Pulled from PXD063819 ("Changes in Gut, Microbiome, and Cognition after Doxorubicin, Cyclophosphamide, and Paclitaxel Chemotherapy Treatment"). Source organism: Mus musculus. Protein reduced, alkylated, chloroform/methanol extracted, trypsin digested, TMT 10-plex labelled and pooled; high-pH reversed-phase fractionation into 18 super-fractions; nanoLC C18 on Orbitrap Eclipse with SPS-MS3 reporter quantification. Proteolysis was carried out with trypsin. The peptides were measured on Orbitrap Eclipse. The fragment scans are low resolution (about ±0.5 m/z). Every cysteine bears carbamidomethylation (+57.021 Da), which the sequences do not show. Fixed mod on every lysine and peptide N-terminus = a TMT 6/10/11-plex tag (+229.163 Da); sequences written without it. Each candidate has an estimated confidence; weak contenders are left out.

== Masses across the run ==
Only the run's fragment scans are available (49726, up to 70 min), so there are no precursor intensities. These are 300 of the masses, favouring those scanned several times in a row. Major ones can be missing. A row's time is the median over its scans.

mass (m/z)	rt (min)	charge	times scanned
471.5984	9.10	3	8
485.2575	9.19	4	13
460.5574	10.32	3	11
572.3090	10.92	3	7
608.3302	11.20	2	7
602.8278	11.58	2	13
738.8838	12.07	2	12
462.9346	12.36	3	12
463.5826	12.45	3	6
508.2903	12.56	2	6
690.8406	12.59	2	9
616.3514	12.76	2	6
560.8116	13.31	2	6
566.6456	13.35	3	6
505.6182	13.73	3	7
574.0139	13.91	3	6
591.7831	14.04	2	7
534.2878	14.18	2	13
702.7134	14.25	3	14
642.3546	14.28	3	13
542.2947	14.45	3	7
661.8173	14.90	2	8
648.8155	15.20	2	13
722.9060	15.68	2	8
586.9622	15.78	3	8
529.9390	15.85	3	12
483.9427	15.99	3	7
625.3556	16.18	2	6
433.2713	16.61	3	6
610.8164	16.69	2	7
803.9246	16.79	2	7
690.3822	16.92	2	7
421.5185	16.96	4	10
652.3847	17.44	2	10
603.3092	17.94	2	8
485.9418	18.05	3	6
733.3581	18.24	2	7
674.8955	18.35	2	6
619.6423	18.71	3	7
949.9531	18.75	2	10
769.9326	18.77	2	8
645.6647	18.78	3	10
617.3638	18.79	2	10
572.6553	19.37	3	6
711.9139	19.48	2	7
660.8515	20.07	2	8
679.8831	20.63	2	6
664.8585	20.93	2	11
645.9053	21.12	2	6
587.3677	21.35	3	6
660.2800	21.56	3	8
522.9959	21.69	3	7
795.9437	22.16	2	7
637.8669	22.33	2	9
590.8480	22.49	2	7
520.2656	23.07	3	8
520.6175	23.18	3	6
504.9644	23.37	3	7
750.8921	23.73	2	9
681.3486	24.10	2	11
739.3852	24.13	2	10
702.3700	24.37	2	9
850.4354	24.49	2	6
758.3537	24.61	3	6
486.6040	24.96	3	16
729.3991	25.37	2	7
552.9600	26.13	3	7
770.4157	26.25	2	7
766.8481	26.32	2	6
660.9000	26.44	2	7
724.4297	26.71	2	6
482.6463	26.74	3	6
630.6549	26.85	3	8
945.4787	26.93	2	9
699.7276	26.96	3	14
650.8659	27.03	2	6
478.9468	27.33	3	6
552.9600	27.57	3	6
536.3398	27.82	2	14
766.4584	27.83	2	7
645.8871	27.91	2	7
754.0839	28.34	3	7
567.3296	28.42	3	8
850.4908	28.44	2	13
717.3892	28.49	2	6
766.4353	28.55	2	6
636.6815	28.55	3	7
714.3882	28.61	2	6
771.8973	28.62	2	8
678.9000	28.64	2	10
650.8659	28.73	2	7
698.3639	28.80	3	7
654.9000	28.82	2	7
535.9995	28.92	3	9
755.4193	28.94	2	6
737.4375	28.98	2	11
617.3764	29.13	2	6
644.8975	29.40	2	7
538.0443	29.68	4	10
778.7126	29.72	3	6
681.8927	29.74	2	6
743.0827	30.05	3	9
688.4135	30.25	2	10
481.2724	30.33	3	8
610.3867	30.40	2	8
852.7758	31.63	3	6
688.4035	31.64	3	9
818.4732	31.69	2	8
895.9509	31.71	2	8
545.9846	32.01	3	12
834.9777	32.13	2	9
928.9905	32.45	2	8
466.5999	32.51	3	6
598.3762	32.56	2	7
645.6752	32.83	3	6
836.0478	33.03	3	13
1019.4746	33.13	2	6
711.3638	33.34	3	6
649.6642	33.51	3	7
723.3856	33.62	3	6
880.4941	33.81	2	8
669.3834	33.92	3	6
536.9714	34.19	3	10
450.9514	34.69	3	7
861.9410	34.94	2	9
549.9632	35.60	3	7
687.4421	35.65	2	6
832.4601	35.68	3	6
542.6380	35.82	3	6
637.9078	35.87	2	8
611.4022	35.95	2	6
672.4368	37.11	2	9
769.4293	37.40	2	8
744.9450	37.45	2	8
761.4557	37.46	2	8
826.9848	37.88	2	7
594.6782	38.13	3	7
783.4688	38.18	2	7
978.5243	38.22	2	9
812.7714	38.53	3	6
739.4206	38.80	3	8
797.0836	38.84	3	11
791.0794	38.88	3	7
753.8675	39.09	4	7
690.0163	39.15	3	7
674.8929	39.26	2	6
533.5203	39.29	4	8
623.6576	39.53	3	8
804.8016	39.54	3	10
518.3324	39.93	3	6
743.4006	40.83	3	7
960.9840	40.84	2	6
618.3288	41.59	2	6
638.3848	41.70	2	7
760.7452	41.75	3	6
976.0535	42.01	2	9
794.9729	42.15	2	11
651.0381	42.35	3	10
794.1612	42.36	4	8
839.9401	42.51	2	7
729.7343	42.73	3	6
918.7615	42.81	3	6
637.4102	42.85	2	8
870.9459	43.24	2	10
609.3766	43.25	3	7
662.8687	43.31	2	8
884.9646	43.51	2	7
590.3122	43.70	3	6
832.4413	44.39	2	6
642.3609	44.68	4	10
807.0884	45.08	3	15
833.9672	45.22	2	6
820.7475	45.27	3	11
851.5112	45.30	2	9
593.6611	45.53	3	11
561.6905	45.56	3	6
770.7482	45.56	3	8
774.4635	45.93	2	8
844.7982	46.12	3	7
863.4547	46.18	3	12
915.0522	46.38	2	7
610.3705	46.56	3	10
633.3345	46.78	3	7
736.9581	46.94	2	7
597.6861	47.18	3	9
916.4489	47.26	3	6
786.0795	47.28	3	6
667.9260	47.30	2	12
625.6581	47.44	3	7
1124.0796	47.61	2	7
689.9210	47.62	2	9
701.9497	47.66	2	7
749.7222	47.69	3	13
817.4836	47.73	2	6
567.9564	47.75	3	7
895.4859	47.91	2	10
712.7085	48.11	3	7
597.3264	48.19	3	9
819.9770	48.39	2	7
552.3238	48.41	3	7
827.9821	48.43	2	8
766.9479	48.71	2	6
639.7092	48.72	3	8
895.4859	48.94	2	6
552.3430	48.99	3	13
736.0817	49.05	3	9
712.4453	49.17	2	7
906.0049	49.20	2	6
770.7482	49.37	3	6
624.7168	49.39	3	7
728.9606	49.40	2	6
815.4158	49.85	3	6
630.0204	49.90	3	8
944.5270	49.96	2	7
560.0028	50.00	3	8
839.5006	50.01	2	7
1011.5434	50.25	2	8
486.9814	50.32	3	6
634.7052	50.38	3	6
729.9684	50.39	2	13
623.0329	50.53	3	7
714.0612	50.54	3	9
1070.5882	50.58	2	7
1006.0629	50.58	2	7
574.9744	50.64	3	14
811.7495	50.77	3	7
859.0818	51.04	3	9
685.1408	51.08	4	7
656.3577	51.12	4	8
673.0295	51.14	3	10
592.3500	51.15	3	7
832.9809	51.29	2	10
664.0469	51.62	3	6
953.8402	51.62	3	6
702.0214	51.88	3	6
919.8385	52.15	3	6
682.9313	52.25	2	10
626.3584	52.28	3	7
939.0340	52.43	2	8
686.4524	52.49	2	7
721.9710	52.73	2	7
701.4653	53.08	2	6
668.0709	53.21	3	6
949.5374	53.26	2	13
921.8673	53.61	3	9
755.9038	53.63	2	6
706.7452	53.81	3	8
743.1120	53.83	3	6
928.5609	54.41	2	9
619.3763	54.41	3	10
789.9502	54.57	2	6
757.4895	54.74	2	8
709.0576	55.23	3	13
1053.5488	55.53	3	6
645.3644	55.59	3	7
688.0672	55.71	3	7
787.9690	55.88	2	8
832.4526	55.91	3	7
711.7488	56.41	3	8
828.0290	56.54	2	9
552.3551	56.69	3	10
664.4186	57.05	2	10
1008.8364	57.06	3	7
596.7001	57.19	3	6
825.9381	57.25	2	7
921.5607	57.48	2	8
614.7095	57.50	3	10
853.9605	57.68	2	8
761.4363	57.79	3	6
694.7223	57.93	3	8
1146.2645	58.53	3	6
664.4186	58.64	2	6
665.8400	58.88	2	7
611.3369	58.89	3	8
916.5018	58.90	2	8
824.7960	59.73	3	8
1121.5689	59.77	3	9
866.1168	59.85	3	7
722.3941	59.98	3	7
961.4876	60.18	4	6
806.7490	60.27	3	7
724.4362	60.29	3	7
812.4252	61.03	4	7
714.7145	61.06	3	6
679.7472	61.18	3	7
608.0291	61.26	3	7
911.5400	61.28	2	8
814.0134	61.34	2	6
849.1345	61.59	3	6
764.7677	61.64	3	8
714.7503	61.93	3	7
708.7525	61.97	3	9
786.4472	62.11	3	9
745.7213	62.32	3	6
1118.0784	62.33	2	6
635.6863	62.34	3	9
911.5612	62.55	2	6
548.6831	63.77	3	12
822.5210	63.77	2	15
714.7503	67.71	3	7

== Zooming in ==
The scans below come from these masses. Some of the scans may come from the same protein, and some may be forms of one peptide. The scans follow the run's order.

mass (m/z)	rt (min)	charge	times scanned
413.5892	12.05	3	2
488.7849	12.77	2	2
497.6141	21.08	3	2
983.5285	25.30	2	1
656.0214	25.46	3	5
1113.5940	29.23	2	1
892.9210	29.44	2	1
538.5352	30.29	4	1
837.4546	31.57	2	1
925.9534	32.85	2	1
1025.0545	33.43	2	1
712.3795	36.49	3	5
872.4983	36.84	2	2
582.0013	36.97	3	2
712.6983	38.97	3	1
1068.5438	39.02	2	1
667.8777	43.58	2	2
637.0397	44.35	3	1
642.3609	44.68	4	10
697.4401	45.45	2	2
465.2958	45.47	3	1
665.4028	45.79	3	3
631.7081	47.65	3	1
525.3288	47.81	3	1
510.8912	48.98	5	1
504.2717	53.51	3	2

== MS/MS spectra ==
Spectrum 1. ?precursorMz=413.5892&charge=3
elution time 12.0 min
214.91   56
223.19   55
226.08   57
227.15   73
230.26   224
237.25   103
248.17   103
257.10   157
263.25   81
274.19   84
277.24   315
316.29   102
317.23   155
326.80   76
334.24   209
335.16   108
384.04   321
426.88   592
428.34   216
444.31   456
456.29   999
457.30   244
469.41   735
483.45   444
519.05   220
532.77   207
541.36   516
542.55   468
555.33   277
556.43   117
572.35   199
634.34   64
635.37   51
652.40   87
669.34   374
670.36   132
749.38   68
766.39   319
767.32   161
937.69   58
Peak assignments:
| m/z | ion |
|---|---|
| 274.19 | y2 +VR |
| 444.31 | y4 +GL |
| 572.35 | y5 +Q |
| 669.34 | y6 +P |
| 766.39 | y7 +P |
| 384.04 | y7(2+) |
| 317.23 | b1 +S |
| 237.25 | b2(2+) +R |
| 334.24 | b4(2+) +PP |
| 426.88 | b6(2+) +QG |
| 483.45 | b7(2+) +L |
| 532.77 | b8(2+) +V |
| 257.10 | y2-17 |
| 555.33 | y5-17 |
| 652.40 | y6-17 |
| 749.38 | y7-17 |
| 456.29 | b2-17 |
| 457.30 | b2-17+i |
| 556.43 | y5-17+i |
| 670.36 | y6+i |
| 767.32 | y7+i |
Possible sequences:
* SRPPQGLVR - 99%

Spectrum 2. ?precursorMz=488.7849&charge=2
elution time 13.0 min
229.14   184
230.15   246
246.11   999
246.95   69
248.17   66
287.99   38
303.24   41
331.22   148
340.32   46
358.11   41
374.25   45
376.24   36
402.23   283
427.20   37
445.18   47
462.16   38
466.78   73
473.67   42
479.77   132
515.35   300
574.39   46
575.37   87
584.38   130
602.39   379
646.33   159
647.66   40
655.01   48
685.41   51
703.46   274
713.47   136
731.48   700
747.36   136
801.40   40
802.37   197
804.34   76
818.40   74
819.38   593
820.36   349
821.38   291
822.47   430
Peak assignments:
| m/z | ion |
|---|---|
| 246.11 | y2 +AR |
| 462.16 | y4 +SE |
| 575.37 | y5 +L |
| 646.33 | y6 +A |
| 331.22 | b1 +T |
| 402.23 | b2 +A |
| 515.35 | b3 +L |
| 602.39 | b4 +S |
| 731.48 | b5 +E |
| 802.37 | b6 +A |
| 229.14 | y2-17 |
| 358.11 | y3-17 |
| 445.18 | y4-17 |
| 584.38 | b4-18 |
| 713.47 | b5-18 |
| 303.24 | a1 |
| 374.25 | a2 |
| 574.39 | a4 |
| 703.46 | a5 |
| 479.77 | precursor-18(2+) |
Possible sequences:
* TALSEAR - 99%

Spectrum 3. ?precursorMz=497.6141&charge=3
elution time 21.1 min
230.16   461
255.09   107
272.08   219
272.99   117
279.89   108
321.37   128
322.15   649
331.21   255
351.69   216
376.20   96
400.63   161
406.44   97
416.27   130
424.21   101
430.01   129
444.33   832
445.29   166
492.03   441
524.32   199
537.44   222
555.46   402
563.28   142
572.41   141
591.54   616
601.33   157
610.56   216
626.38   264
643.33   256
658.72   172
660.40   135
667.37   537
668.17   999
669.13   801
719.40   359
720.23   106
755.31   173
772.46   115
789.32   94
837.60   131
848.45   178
Peak assignments:
| m/z | ion |
|---|---|
| 272.08 | y2 +PR |
| 643.33 | y6 |
| 322.15 | y6(2+) |
| 772.46 | y7 +E |
| 524.32 | y9(2+) +FQ |
| 331.21 | b1 +T |
| 444.33 | b2 +L |
| 719.40 | b4 +FQ |
| 848.45 | b5 +E |
| 610.56 | b9(2+) |
| 658.72 | b10(2+) +P |
| 255.09 | y2-17 |
| 601.33 | b9-18(2+) |
| 416.27 | a2 |
| 563.28 | a3 |
| 445.29 | b2+i |
| 720.23 | b4+i |
Possible sequences:
* TLFQEAGSRPR - 99%

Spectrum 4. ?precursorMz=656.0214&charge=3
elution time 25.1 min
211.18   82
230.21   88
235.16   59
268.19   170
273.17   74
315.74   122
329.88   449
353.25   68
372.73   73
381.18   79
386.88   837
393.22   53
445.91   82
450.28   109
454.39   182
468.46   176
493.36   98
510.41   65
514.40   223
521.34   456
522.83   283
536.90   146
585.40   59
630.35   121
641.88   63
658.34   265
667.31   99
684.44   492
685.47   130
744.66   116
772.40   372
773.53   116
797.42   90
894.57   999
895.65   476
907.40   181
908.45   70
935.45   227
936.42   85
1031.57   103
Peak assignments:
| m/z | ion |
|---|---|
| 684.44 | y6 |
| 797.42 | y7 +L |
| 894.57 | y8 +P |
| 1031.57 | y9 +H |
| 393.22 | b1 +Y |
| 450.28 | b2 +G |
| 521.34 | b3 +A |
| 658.34 | b4 +H |
| 329.88 | b4(2+) |
| 772.40 | b5 +N |
| 386.88 | b5(2+) |
| 935.45 | b6 +Y |
| 468.46 | b6(2+) |
| 536.90 | b7(2+) +H |
| 585.40 | b8(2+) +P |
| 641.88 | b9(2+) +L |
| 667.31 | y6-17 |
| 493.36 | a3 |
| 630.35 | a4 |
| 685.47 | y6+i |
| 773.53 | b5+i |
| 895.65 | y8+i |
| 936.42 | b6+i |
Possible sequences:
* YGAHNYHPLPVALER - 99%

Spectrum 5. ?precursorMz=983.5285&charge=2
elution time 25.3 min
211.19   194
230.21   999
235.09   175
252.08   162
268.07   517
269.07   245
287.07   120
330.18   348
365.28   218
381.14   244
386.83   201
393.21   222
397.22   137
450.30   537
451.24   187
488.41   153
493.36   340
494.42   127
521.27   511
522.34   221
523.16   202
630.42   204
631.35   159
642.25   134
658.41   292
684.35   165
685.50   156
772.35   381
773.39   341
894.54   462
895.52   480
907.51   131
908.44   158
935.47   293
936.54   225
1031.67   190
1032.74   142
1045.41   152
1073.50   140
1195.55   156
Same neutral mass as scan 4, at another charge and at about the same time. The peaks in common include that scan's b2, b3, b4, b5, b6, y6, y8 and y9.
Peak assignments:
| m/z | ion |
|---|---|
| 488.41 | y4 |
| 684.35 | y6 +PV |
| 894.54 | y8 +PL |
| 1031.67 | y9 +H |
| 393.21 | b1 +Y |
| 450.30 | b2 +G |
| 521.27 | b3 +A |
| 658.41 | b4 +H |
| 772.35 | b5 +N |
| 935.47 | b6 +Y |
| 287.07 | y2-17 |
| 365.28 | a1 |
| 493.36 | a3 |
| 630.42 | a4 |
| 907.51 | a6 |
| 451.24 | b2+i |
| 522.34 | b3+i |
| 936.54 | b6+i |
| 1032.74 | y9+i |
Possible sequences:
* YGAHNYHPLPVALER - 99%

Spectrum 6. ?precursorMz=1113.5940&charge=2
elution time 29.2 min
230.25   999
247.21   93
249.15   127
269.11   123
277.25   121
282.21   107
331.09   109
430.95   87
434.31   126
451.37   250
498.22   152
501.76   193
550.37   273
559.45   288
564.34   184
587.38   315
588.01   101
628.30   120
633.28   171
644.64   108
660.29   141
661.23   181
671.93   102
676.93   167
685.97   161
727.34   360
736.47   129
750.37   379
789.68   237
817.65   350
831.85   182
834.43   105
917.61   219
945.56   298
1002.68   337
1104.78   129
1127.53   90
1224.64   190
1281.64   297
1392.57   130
Peak assignments:
| m/z | ion |
|---|---|
| 451.37 | y3 +FER |
| 564.34 | y4 +I |
| 727.34 | y5 +Y |
| 1127.53 | y9 |
| 1224.64 | y10 +P |
| 1281.64 | y11 +G |
| 587.38 | b1 +K |
| 817.65 | b3 +TE |
| 945.56 | b4 +Q |
| 1002.68 | b5 +G |
| 685.97 | b9(2+) |
| 750.37 | b10(2+) +E |
| 434.31 | y3-17 |
| 1392.57 | y12-17 |
| 559.45 | a1 |
| 789.68 | a3 |
| 917.61 | a4 |
| 1104.78 | precursor-18(2+) |
Possible sequences:
* KTEQGPPSSEYIFER - 99%

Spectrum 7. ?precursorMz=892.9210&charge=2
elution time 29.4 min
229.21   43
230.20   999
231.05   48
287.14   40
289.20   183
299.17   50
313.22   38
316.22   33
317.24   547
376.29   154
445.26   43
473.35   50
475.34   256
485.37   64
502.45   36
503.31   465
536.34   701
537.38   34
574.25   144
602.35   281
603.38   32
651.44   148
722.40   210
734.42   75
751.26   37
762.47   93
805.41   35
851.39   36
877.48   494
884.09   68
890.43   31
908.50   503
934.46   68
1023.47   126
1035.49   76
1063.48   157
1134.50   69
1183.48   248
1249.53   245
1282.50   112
Peak assignments:
| m/z | ion |
|---|---|
| 376.29 | y1 +K |
| 536.34 | y2 +C |
| 651.44 | y3 +D |
| 722.40 | y4 +A |
| 851.39 | y5 +E |
| 908.50 | y6 +G |
| 1023.47 | y7 +D |
| 1183.48 | y8 +C |
| 1282.50 | y9 +V |
| 317.24 | b1 +S |
| 503.31 | b2 +W |
| 602.35 | b3 +V |
| 762.47 | b4 +C |
| 877.48 | b5 +D |
| 934.46 | b6 +G |
| 1063.48 | b7 +E |
| 1134.50 | b8 +A |
| 1249.53 | b9 +D |
| 890.43 | y6-18 |
| 485.37 | b2-18 |
| 289.20 | a1 |
| 475.34 | a2 |
| 574.25 | a3 |
| 734.42 | a4 |
| 1035.49 | a7 |
| 884.09 | precursor-18(2+) |
| 537.38 | y2+i |
| 603.38 | b3+i |
Possible sequences:
* SWVCDGEADCK - 99%

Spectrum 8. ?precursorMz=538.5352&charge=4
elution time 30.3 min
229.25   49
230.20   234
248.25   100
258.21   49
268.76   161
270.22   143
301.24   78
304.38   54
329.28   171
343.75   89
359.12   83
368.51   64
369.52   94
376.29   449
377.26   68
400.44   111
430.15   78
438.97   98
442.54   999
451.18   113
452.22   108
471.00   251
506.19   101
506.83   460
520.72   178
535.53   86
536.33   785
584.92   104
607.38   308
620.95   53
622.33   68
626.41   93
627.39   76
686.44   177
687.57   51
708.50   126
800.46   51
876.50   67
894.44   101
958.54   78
Peak assignments:
| m/z | ion |
|---|---|
| 376.29 | y1 +K |
| 536.33 | y2 +C |
| 268.76 | y2(2+) |
| 607.38 | y3 +A |
| 304.38 | y3(2+) |
| 708.50 | y4 +T |
| 894.44 | y6 +GE |
| 329.28 | b1 +V |
| 270.22 | b3(2+) +LP |
| 686.44 | b4 +M(+15.99) |
| 343.75 | b4(2+) |
| 800.46 | b5 +N |
| 958.54 | b7 +TG |
| 876.50 | y6-18 |
| 584.92 | b9-18(2+) |
| 301.24 | a1 |
| 377.26 | y1+i |
| 687.57 | b4+i |
Possible sequences:
* VLPM(+15.99)NTGVEAGETACK - 99%

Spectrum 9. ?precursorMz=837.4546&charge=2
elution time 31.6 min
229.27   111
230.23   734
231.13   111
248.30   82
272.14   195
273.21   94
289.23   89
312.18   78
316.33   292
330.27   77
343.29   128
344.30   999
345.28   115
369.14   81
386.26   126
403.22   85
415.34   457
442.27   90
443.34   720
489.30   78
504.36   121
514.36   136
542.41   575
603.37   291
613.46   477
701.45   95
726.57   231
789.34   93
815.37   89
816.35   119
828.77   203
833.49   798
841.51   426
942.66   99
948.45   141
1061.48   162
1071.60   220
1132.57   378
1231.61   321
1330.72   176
Peak assignments:
| m/z | ion |
|---|---|
| 289.23 | y2 +NR |
| 403.22 | y3 +N |
| 504.36 | y4 +T |
| 603.37 | y5 +V |
| 833.49 | y7 +TE |
| 948.45 | y8 +D |
| 1061.48 | y9 +L |
| 1132.57 | y10 +A |
| 1231.61 | y11 +V |
| 1330.72 | y12 +V |
| 344.30 | b1 +N |
| 443.34 | b2 +V |
| 542.41 | b3 +V |
| 613.46 | b4 +A |
| 726.57 | b5 +L |
| 841.51 | b6 +D |
| 942.66 | b7 +T |
| 1071.60 | b8 +E |
| 272.14 | y2-17 |
| 386.26 | y3-17 |
| 815.37 | y7-18 |
| 816.35 | y7-17 |
| 316.33 | a1 |
| 415.34 | a2 |
| 514.36 | a3 |
| 828.77 | precursor-18(2+) |
Possible sequences:
* NVVALDTEVTNNR - 99%

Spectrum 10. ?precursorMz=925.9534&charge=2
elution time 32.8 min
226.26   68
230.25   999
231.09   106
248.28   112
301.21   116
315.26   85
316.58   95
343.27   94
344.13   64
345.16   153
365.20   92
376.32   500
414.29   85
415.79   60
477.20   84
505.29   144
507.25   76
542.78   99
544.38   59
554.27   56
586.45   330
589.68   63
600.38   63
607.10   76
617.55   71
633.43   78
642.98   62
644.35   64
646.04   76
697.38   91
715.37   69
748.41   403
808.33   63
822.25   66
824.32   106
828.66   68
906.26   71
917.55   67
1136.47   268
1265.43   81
Peak assignments:
| m/z | ion |
|---|---|
| 376.32 | y1 +K |
| 586.45 | y3 +PI |
| 715.37 | y4 +E |
| 415.79 | y5(2+) +D |
| 345.16 | b1 +D |
| 505.29 | b2 +C |
| 633.43 | b3 +Q |
| 748.41 | b4 +D |
| 1136.47 | b7 +WSD |
| 1265.43 | b8 +E |
| 477.20 | a2 |
Possible sequences:
* DCQDWSDEPIK - 99%

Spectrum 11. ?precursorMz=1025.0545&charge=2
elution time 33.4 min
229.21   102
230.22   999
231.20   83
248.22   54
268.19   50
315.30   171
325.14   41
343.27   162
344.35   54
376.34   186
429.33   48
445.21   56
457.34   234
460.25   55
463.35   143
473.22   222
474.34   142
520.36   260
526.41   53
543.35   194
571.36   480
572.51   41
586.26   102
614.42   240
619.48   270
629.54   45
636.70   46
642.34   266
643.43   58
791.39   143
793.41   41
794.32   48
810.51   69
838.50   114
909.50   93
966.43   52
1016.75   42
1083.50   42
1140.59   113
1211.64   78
Peak assignments:
| m/z | ion |
|---|---|
| 376.34 | y1 +K |
| 463.35 | y2 +S |
| 520.36 | y3 +G |
| 619.48 | y4 +V |
| 791.39 | y6 +GD |
| 1083.50 | y8 +YE |
| 1140.59 | y9 +G |
| 1211.64 | y10 +A |
| 343.27 | b1 +L |
| 457.34 | b2 +N |
| 571.36 | b3 +N |
| 642.34 | b4 +A |
| 838.50 | b6 +PV |
| 909.50 | b7 +A |
| 966.43 | b8 +G |
| 315.30 | a1 |
| 429.33 | a2 |
| 543.35 | a3 |
| 614.42 | a4 |
| 810.51 | a6 |
| 572.51 | b3+i |
| 643.43 | b4+i |
Possible sequences:
* LNNAPVAGYEGDVGSK - 99%

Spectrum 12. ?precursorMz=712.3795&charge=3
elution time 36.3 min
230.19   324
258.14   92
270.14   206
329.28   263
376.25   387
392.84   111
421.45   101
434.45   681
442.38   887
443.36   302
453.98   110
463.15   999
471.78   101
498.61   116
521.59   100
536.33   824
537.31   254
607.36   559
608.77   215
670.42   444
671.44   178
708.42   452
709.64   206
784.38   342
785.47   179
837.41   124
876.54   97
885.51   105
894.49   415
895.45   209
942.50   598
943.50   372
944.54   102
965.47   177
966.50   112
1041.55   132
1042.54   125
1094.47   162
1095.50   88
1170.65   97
Compared with scan 8, the neutral mass is about 16.00 Da lighter. The peaks in common include scan 8's b1, b3(2+), y1, y2, y3, y4 and y6. Shifted by that mass: scan 8's b4 to 670.42, b5 to 784.38, b7 to 942.50.
Peak assignments:
| m/z | ion |
|---|---|
| 376.25 | y1 +K |
| 536.33 | y2 +C |
| 607.36 | y3 +A |
| 708.42 | y4 +T |
| 837.41 | y5 +E |
| 894.49 | y6 +G |
| 965.47 | y7 +A |
| 1094.47 | y8 +E |
| 329.28 | b1 +V |
| 442.38 | b2 +L |
| 270.14 | b3(2+) +P |
| 670.42 | b4 +M |
| 784.38 | b5 +N |
| 392.84 | b5(2+) |
| 885.51 | b6 +T |
| 942.50 | b7 +G |
| 471.78 | b7(2+) |
| 1041.55 | b8 +V |
| 521.59 | b8(2+) |
| 1170.65 | b9 +E |
| 876.54 | y6-18 |
| 443.36 | b2+i |
| 537.31 | y2+i |
| 671.44 | b4+i |
| 785.47 | b5+i |
| 895.45 | y6+i |
| 943.50 | b7+i |
| 966.50 | y7+i |
| 1095.50 | y8+i |
Possible sequences:
* VLPMNTGVEAGETACK - 99%

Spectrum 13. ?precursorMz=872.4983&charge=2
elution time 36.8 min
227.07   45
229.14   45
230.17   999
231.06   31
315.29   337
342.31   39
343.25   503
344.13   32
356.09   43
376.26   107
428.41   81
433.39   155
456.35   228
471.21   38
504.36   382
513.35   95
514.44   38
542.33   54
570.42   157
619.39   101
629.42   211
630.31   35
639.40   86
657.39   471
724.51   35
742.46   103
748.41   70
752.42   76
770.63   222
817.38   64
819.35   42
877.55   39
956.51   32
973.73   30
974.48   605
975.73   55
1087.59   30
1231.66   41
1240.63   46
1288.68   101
Peak assignments:
| m/z | ion |
|---|---|
| 376.26 | y1 +K |
| 433.39 | y2 +G |
| 877.55 | y6 |
| 974.48 | y7 +P |
| 1087.59 | y8 +L |
| 1288.68 | y10 +NS |
| 343.25 | b1 +L |
| 456.35 | b2 +L |
| 570.42 | b3 +N |
| 657.39 | b4 +S |
| 770.63 | b5 +L |
| 956.51 | y7-18 |
| 639.40 | b4-18 |
| 752.42 | b5-18 |
| 315.29 | a1 |
| 428.41 | a2 |
| 542.33 | a3 |
| 629.42 | a4 |
| 742.46 | a5 |
Possible sequences:
* LLNSLPVDDDGK - 99%

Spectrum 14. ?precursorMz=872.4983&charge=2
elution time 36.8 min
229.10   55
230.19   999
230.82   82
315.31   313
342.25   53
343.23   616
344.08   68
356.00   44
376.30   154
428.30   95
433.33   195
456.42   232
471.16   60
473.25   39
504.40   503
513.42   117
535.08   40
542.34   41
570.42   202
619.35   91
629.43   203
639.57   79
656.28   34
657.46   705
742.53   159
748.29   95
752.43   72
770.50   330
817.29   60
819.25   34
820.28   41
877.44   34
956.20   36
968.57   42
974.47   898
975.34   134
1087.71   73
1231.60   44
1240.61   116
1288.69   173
Same precursor as scan 13 and at about the same time. The peaks in common include scan 13's b4, b5, y1, y2, y6, y7, y8 and y10.
Peak assignments:
| m/z | ion |
|---|---|
| 376.30 | y1 +K |
| 433.33 | y2 +G |
| 877.44 | y6 |
| 974.47 | y7 +P |
| 1087.71 | y8 +L |
| 1288.69 | y10 +NS |
| 343.23 | b1 +L |
| 456.42 | b2 +L |
| 570.42 | b3 +N |
| 657.46 | b4 +S |
| 770.50 | b5 +L |
| 639.57 | b4-18 |
| 752.43 | b5-18 |
| 315.31 | a1 |
| 428.30 | a2 |
| 542.34 | a3 |
| 629.43 | a4 |
| 742.53 | a5 |
| 975.34 | y7+i |
Possible sequences:
* LLNSLPVDDDGK - 99%

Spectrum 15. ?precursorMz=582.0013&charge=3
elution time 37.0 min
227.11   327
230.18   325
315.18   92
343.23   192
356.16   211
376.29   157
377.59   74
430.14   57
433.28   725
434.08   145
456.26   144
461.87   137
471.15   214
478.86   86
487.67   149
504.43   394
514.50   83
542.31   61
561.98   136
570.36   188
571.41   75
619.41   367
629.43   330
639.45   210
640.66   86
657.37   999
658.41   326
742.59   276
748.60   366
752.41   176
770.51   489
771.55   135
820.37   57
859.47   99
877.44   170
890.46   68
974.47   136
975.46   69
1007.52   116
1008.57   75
Same neutral mass as scan 13, in a different charge state and at about the same time. The peaks in common include that scan's b2, b3, b4, b5, y1, y2, y6 and y7.
Peak assignments:
| m/z | ion |
|---|---|
| 376.29 | y1 +K |
| 433.28 | y2 +G |
| 877.44 | y6 |
| 974.47 | y7 +P |
| 487.67 | y7(2+) |
| 343.23 | b1 +L |
| 456.26 | b2 +L |
| 570.36 | b3 +N |
| 657.37 | b4 +S |
| 770.51 | b5 +L |
| 430.14 | y6-18(2+) |
| 478.86 | y7-18(2+) |
| 639.45 | b4-18 |
| 752.41 | b5-18 |
| 315.18 | a1 |
| 542.31 | a3 |
| 629.43 | a4 |
| 571.41 | b3+i |
| 658.41 | b4+i |
| 771.55 | b5+i |
| 975.46 | y7+i |
Possible sequences:
* LLNSLPVDDDGK - 99%

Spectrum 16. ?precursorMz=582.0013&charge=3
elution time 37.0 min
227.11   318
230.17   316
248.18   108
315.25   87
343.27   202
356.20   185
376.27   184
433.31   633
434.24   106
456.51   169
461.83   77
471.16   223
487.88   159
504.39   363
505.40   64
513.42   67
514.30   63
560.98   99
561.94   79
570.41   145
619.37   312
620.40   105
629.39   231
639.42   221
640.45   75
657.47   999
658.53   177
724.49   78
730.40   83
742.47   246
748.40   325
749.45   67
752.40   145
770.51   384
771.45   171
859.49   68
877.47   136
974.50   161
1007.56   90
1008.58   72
The same precursor as scan 15 and at about the same time. Recurring here: scan 15's b3, b4, b5, y1, y2, y6, y7 and y7(2+).
Peak assignments:
| m/z | ion |
|---|---|
| 376.27 | y1 +K |
| 433.31 | y2 +G |
| 877.47 | y6 |
| 974.50 | y7 +P |
| 487.88 | y7(2+) |
| 343.27 | b1 +L |
| 570.41 | b3 +LN |
| 657.47 | b4 +S |
| 770.51 | b5 +L |
| 859.49 | y6-18 |
| 639.42 | b4-18 |
| 315.25 | a1 |
| 629.39 | a4 |
| 742.47 | a5 |
| 434.24 | y2+i |
| 658.53 | b4+i |
| 771.45 | b5+i |
Possible sequences:
* LLNSLPVDDDGK - 99%

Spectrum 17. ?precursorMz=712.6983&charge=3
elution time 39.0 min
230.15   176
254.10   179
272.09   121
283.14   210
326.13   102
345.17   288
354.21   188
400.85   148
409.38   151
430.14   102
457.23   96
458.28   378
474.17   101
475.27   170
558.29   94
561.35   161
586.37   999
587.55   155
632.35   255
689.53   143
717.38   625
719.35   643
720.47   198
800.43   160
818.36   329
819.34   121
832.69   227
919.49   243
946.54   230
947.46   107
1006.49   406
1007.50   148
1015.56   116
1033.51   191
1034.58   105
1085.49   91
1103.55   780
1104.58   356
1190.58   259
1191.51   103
Peak assignments:
| m/z | ion |
|---|---|
| 474.17 | y4 |
| 561.35 | y5 +S |
| 632.35 | y6 +A |
| 719.35 | y7 +S |
| 919.49 | y9 +SL |
| 1006.49 | y10 +S |
| 1103.55 | y11 +P |
| 1190.58 | y12 +S |
| 345.17 | b1 +D |
| 458.28 | b2 +I |
| 586.37 | b3 +Q |
| 717.38 | b4 +M |
| 818.36 | b5 +T |
| 946.54 | b6 +Q |
| 1033.51 | b7 +S |
| 457.23 | y4-17 |
| 800.43 | b5-18 |
| 1015.56 | b7-18 |
| 558.29 | a3 |
| 587.55 | b3+i |
| 720.47 | y7+i |
| 819.34 | b5+i |
| 947.46 | b6+i |
| 1007.50 | y10+i |
| 1034.58 | b7+i |
| 1104.58 | y11+i |
| 1191.51 | y12+i |
Possible sequences:
* DIQMTQSPSSLSASLGER - 99%

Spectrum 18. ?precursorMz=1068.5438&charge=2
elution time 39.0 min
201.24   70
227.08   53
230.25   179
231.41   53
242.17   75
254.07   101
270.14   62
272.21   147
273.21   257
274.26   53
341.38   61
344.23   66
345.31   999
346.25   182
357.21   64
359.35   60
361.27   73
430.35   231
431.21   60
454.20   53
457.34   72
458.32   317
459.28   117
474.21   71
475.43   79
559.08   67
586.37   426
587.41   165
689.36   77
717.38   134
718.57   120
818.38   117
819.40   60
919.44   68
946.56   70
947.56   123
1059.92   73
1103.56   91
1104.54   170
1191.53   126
The same neutral mass as scan 17, at another charge and at about the same time. Recurring here: scan 17's b2, b3, b4, b5, b6, y4, y9 and y11.
Peak assignments:
| m/z | ion |
|---|---|
| 361.27 | y3 +GER |
| 474.21 | y4 +L |
| 919.44 | y9 |
| 1103.56 | y11 +PS |
| 345.31 | b1 +D |
| 458.32 | b2 +I |
| 586.37 | b3 +Q |
| 717.38 | b4 +M |
| 818.38 | b5 +T |
| 946.56 | b6 +Q |
| 344.23 | y3-17 |
| 457.34 | y4-17 |
| 430.35 | a2 |
| 689.36 | a4 |
| 459.28 | b2+i |
| 587.41 | b3+i |
| 819.40 | b5+i |
Possible sequences:
* DIQMTQSPSSLSASLGER - 99%

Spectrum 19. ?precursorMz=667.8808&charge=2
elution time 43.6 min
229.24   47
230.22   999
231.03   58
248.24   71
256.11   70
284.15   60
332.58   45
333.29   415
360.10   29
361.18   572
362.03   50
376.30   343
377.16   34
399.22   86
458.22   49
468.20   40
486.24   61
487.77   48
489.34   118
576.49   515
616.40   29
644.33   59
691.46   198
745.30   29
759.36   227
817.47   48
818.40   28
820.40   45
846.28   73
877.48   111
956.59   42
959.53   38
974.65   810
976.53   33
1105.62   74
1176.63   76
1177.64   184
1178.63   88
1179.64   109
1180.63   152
Peak assignments:
| m/z | ion |
|---|---|
| 376.30 | y1 +K |
| 489.34 | y2 +I |
| 576.49 | y3 +S |
| 691.46 | y4 +D |
| 877.48 | y5 +W |
| 974.65 | y6 +P |
| 487.77 | y6(2+) |
| 361.18 | b1 +M |
| 458.22 | b2 +P |
| 644.33 | b3 +W |
| 759.36 | b4 +D |
| 846.28 | b5 +S |
| 959.53 | b6 +I |
| 956.59 | y6-18 |
| 333.29 | a1 |
| 616.40 | a3 |
| 362.03 | b1+i |
| 377.16 | y1+i |
Possible sequences:
* MPWDSIK - 99%

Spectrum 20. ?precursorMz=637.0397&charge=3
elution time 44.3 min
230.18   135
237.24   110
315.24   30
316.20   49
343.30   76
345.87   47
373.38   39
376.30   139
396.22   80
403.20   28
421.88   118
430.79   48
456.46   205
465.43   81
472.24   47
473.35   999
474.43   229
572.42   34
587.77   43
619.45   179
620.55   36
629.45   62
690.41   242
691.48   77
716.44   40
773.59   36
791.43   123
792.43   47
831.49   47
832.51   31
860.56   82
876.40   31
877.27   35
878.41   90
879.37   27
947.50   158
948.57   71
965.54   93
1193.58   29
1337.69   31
Peak assignments:
| m/z | ion |
|---|---|
| 376.30 | y1 +K |
| 473.35 | y2 +P |
| 237.24 | y2(2+) |
| 572.42 | y3 +V |
| 629.45 | y4 +G |
| 716.44 | y5 +S |
| 831.49 | y6 +D |
| 343.30 | b1 +L |
| 456.46 | b2 +I |
| 619.45 | b3 +Y |
| 690.41 | b4 +A |
| 791.43 | b5 +T |
| 396.22 | b5(2+) |
| 878.41 | b6 +S |
| 965.54 | b7 +S |
| 1193.58 | b9 +LD |
| 1337.69 | b11 +SG |
| 773.59 | b5-18 |
| 860.56 | b6-18 |
| 947.50 | b7-18 |
| 474.43 | y2+i |
| 620.55 | b3+i |
| 691.48 | b4+i |
| 792.43 | b5+i |
| 832.51 | y6+i |
| 879.37 | b6+i |
| 948.57 | b7-18+i |
Possible sequences:
* LIYATSSLDSGVPK - 99%

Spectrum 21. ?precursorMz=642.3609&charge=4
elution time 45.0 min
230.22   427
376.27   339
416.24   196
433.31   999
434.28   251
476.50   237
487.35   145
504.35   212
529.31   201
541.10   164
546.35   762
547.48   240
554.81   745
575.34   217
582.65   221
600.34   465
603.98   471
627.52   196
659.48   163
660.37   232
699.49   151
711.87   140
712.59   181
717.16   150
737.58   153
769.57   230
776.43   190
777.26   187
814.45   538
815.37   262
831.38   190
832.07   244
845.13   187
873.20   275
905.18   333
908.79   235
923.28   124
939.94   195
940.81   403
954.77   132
Peak assignments:
| m/z | ion |
|---|---|
| 376.27 | y1 +K |
| 433.31 | y2 +G |
| 546.35 | y3 +L |
| 659.48 | y4 +L |
| 416.24 | b1 +W |
| 529.31 | b2 +L |
| 600.34 | b3 +A |
| 699.49 | b4 +V |
| 814.45 | b5 +D |
| 476.50 | b6(2+) +H |
| 831.38 | b12(2+) |
| 554.81 | b12(3+) |
| 905.18 | b13(2+) +M(+15.99) |
| 603.98 | b13(3+) |
| 954.77 | b14(2+) +V |
| 434.28 | y2+i |
| 547.48 | y3+i |
| 815.37 | b5+i |
Possible sequences:
* WLAVDHENVRPDM(+15.99)VLLGK - 99%

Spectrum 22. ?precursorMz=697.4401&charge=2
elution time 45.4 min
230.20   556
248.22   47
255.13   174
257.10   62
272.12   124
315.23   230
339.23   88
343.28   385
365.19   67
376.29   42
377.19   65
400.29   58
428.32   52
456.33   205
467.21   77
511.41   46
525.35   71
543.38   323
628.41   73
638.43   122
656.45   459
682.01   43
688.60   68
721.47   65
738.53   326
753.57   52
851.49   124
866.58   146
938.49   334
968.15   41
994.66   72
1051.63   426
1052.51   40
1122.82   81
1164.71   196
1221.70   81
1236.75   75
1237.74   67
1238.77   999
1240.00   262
Peak assignments:
| m/z | ion |
|---|---|
| 272.12 | y2 +PR |
| 400.29 | y3 +Q |
| 738.53 | y6 +PIQ |
| 851.49 | y7 +L |
| 938.49 | y8 +S |
| 1051.63 | y9 +L |
| 343.28 | b1 +L |
| 456.33 | b2 +L |
| 543.38 | b3 +S |
| 656.45 | b4 +L |
| 753.57 | b5 +P |
| 866.58 | b6 +I |
| 994.66 | b7 +Q |
| 1122.82 | b8 +Q |
| 255.13 | y2-17 |
| 721.47 | y6-17 |
| 525.35 | b3-18 |
| 638.43 | b4-18 |
| 315.23 | a1 |
| 428.32 | a2 |
| 628.41 | a4 |
| 688.60 | precursor-18(2+) |
| 1052.51 | y9+i |
Possible sequences:
* LLSLPIQQPR - 99%

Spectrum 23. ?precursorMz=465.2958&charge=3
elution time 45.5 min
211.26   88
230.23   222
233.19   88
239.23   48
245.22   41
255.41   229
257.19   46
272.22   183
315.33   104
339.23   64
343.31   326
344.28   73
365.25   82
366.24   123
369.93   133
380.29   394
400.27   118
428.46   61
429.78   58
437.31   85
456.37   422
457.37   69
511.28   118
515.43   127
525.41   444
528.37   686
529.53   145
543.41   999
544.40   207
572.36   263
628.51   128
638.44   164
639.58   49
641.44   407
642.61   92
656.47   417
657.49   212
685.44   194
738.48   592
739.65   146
Same neutral mass as scan 22, at another charge and at about the same time. Shared peaks include that scan's b1, b2, b3, b4, y2, y3 and y6.
Peak assignments:
| m/z | ion |
|---|---|
| 272.22 | y2 +PR |
| 400.27 | y3 +Q |
| 528.37 | y4 +Q |
| 641.44 | y5 +I |
| 738.48 | y6 +P |
| 369.93 | y6(2+) |
| 343.31 | b1 +L |
| 456.37 | b2 +L |
| 543.41 | b3 +S |
| 656.47 | b4 +L |
| 511.28 | y4-17 |
| 525.41 | b3-18 |
| 638.44 | b4-18 |
| 315.33 | a1 |
| 428.46 | a2 |
| 515.43 | a3 |
| 628.51 | a4 |
| 457.37 | b2+i |
| 529.53 | y4+i |
| 544.40 | b3+i |
| 639.58 | b4-18+i |
| 642.61 | y5+i |
| 657.49 | b4+i |
| 739.65 | y6+i |
Possible sequences:
* LLSLPIQQPR - 99%

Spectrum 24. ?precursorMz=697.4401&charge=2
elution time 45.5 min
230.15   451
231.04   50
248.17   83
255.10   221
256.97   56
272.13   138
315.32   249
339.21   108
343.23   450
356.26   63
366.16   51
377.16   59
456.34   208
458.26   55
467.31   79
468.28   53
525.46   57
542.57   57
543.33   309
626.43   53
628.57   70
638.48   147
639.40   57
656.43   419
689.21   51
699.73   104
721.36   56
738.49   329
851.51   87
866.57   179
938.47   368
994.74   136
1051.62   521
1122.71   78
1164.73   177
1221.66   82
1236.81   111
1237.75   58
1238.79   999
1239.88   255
Same precursor as scan 22 and at about the same time. Shared peaks include scan 22's b6, b7, b8, y2, y6, y7, y8 and y9.
Peak assignments:
| m/z | ion |
|---|---|
| 272.13 | y2 +PR |
| 738.49 | y6 |
| 851.51 | y7 +L |
| 938.47 | y8 +S |
| 1051.62 | y9 +L |
| 343.23 | b1 +L |
| 456.34 | b2 +L |
| 543.33 | b3 +S |
| 656.43 | b4 +L |
| 866.57 | b6 +PI |
| 994.74 | b7 +Q |
| 1122.71 | b8 +Q |
| 255.10 | y2-17 |
| 721.36 | y6-17 |
| 525.46 | b3-18 |
| 638.48 | b4-18 |
| 315.32 | a1 |
| 628.57 | a4 |
Possible sequences:
* LLSLPIQQPR - 99%

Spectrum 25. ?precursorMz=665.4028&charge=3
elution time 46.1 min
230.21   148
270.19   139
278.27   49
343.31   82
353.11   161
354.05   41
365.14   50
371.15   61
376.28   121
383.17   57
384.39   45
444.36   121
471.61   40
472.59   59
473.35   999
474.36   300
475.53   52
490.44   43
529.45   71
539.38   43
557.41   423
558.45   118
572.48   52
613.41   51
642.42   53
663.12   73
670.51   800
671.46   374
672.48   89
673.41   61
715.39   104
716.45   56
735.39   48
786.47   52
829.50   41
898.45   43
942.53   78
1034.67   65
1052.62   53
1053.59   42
Peak assignments:
| m/z | ion |
|---|---|
| 376.28 | y1 +K |
| 473.35 | y2 +P |
| 572.48 | y3 +V |
| 942.53 | y7 |
| 663.12 | y11(2+) |
| 343.31 | b1 +L |
| 444.36 | b2 +T |
| 557.41 | b3 +L |
| 670.51 | b4 +L |
| 1052.62 | b8 |
| 539.38 | b3-18 |
| 1034.67 | b8-18 |
| 529.45 | a3 |
| 474.36 | y2+i |
| 558.45 | b3+i |
| 671.46 | b4+i |
| 1053.59 | b8+i |
Possible sequences:
* LTLLPPTSPGDTVPK - 99%

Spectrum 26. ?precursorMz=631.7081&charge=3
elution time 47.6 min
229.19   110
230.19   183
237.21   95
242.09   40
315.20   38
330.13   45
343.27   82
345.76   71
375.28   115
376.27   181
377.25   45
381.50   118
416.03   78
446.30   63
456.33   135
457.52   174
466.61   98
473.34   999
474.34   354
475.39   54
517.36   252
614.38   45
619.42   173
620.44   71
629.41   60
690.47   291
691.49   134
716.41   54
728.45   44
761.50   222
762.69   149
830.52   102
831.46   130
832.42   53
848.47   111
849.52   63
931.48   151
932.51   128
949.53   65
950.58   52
Peak assignments:
| m/z | ion |
|---|---|
| 376.27 | y1 +K |
| 473.34 | y2 +P |
| 237.21 | y2(2+) |
| 629.41 | y4 +GV |
| 716.41 | y5 +S |
| 831.46 | y6 +D |
| 343.27 | b1 +L |
| 456.33 | b2 +I |
| 619.42 | b3 +Y |
| 690.47 | b4 +A |
| 345.76 | b4(2+) |
| 761.50 | b5 +A |
| 381.50 | b5(2+) |
| 848.47 | b6 +S |
| 949.53 | b7 +T |
| 830.52 | b6-18 |
| 377.25 | y1+i |
| 474.34 | y2+i |
| 620.44 | b3+i |
| 691.49 | b4+i |
| 832.42 | y6+i |
| 849.52 | b6+i |
Possible sequences:
* LIYAASTLDSGVPK - 99%

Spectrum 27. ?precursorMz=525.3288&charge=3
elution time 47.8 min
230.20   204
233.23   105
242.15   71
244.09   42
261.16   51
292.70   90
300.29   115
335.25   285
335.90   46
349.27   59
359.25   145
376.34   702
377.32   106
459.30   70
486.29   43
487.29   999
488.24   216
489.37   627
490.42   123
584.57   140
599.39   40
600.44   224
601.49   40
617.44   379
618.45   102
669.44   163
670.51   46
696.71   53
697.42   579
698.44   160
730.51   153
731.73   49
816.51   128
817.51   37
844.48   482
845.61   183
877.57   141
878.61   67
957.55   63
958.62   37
Peak assignments:
| m/z | ion |
|---|---|
| 376.34 | y1 +K |
| 489.37 | y2 +L |
| 617.44 | y3 +Q |
| 730.51 | y4 +L |
| 877.57 | y5 +F |
| 359.25 | b1 +E |
| 487.29 | b2 +Q |
| 292.70 | b3(2+) +P |
| 697.42 | b4 +I |
| 349.27 | b4(2+) |
| 844.48 | b5 +F |
| 957.55 | b6 +L |
| 459.30 | a2 |
| 377.32 | y1+i |
| 488.24 | b2+i |
| 490.42 | y2+i |
| 618.45 | y3+i |
| 698.44 | b4+i |
| 845.61 | b5+i |
| 878.61 | y5+i |
| 958.62 | b6+i |
Possible sequences:
* EQPIFLQLK - 99%

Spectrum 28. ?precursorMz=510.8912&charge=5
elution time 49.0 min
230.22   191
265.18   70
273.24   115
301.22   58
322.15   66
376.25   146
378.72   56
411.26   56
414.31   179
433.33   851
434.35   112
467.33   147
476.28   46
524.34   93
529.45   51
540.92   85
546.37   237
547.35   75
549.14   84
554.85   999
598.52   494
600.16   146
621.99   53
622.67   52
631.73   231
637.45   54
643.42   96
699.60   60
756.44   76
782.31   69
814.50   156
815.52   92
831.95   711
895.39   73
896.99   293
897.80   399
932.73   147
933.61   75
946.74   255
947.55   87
Relative to scan 21, this peptide measures about 15.99 Da lighter. Shared peaks include that scan's b4, b5, b6(2+), b12(3+), y1, y2 and y3. Moved by the same mass, divided by the ion's charge: that scan's b13(2+) to 896.99, b13(3+) to 598.52, b14(2+) to 946.74.
Peak assignments:
| m/z | ion |
|---|---|
| 376.25 | y1 +K |
| 433.33 | y2 +G |
| 546.37 | y3 +L |
| 699.60 | b4 |
| 814.50 | b5 +D |
| 476.28 | b6(2+) +H |
| 540.92 | b7(2+) +E |
| 554.85 | b12(3+) |
| 896.99 | b13(2+) +M |
| 598.52 | b13(3+) |
| 946.74 | b14(2+) +V |
| 434.35 | y2+i |
| 547.35 | y3+i |
| 815.52 | b5+i |
Possible sequences:
* WLAVDHENVRPDMVLLGK - 99%

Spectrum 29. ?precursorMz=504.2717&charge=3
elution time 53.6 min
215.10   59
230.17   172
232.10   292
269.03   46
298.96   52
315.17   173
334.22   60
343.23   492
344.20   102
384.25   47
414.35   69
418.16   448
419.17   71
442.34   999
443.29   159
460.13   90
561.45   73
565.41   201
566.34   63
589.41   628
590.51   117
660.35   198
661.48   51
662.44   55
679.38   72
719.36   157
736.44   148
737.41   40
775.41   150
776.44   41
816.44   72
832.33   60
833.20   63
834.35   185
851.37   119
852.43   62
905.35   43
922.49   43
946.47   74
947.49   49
Peak assignments:
| m/z | ion |
|---|---|
| 232.10 | y2 +GR |
| 418.16 | y3 +W |
| 565.41 | y4 +F |
| 679.38 | y5 +N |
| 736.44 | y6 +G |
| 851.37 | y7 +D |
| 922.49 | y8 +A |
| 343.23 | b1 +I |
| 442.34 | b2 +V |
| 589.41 | b3 +F |
| 660.35 | b4 +A |
| 775.41 | b5 +D |
| 832.33 | b6 +G |
| 946.47 | b7 +N |
| 215.10 | y2-17 |
| 719.36 | y6-17 |
| 834.35 | y7-17 |
| 905.35 | y8-17 |
| 315.17 | a1 |
| 414.35 | a2 |
| 561.45 | a3 |
| 419.17 | y3+i |
| 443.29 | b2+i |
| 566.34 | y4+i |
| 590.51 | b3+i |
| 661.48 | b4+i |
| 737.41 | y6+i |
| 776.44 | b5+i |
| 852.43 | y7+i |
| 947.49 | b7+i |
Possible sequences:
* IVFADGNFWGR - 99%

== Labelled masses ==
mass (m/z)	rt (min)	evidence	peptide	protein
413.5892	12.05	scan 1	SRPPQGLVR	Mogs
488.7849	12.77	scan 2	TALSEAR	Ermp1
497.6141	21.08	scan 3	TLFQEAGSRPR	Ldlr
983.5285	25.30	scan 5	YGAHNYHPLPVALER	Oat
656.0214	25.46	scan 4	YGAHNYHPLPVALER	Oat
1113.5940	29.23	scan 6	KTEQGPPSSEYIFER	Oat
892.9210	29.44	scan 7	SWVCDGEADCK	Ldlr
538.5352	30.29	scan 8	VLPM(+15.99)NTGVEAGETACK	Oat
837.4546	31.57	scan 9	NVVALDTEVTNNR	Ldlr
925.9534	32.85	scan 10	DCQDWSDEPIK	Ldlr
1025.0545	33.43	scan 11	LNNAPVAGYEGDVGSK	St3gal4
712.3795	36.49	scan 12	VLPMNTGVEAGETACK	Oat
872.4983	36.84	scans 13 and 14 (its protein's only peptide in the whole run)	LLNSLPVDDDGK	Efcab3 (rests on one peptide)
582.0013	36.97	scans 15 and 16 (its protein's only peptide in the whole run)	LLNSLPVDDDGK	Efcab3 (rests on one peptide)
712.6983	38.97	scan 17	DIQMTQSPSSLSASLGER	Igkv9-120 (or a close relative)
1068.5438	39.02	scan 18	DIQMTQSPSSLSASLGER	Igkv9-120 (or a close relative)
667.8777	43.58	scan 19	MPWDSIK	Ermp1
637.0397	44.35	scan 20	LIYATSSLDSGVPK	Igkv9-120
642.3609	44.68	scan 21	WLAVDHENVRPDM(+15.99)VLLGK	Oat
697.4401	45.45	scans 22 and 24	LLSLPIQQPR	St3gal4
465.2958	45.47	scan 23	LLSLPIQQPR	St3gal4
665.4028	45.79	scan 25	LTLLPPTSPGDTVPK	Mogs
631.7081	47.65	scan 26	LIYAASTLDSGVPK	a variant or close relative of Igkv9-120
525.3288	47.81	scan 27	EQPIFLQLK	St3gal4
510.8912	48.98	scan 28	WLAVDHENVRPDMVLLGK	Oat
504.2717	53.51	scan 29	IVFADGNFWGR	Oat

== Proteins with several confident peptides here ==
- Scans 1 and 25: 2 peptides of Mannosyl-oligosaccharide glucosidase (Mogs, Q80UM7). These scans cover residues 241-255 and 663-671 of its 834 residues.
- Scans 2 and 19: 2 peptides of Endoplasmic reticulum metallopeptidase 1 (Ermp1, Q3UVK0). These scans cover residues 60-66 and 777-783 of its 898 residues.
- Scans 3, 7, 9 and 10: 4 peptides of Low-density lipoprotein receptor (Ldlr, P35951). These scans cover residues 214-224, 302-312, 429-441 and 510-520 of its 862 residues.
- Scans 4, 5, 6, 8, 12, 21, 28 and 29: 5 peptides of Ornithine aminotransferase, mitochondrial (Oat, P29758). These scans cover residues 32-46, 50-64, 136-151, 170-180 and 275-292 of its 439 residues.
- Scans 11, 22, 23, 24 and 27: 3 peptides of CMP-N-acetylneuraminate-beta-galactosamide-alpha-2,3-sialyltransferase 4 (St3gal4, Q91Y74). These scans cover residues 65-73, 147-162 and 244-253 of its 333 residues.
- Scans 17, 18, 20 and 26: 3 peptides of Immunoglobulin kappa chain variable 9-120 (Igkv9-120, P01639) or of its close relatives.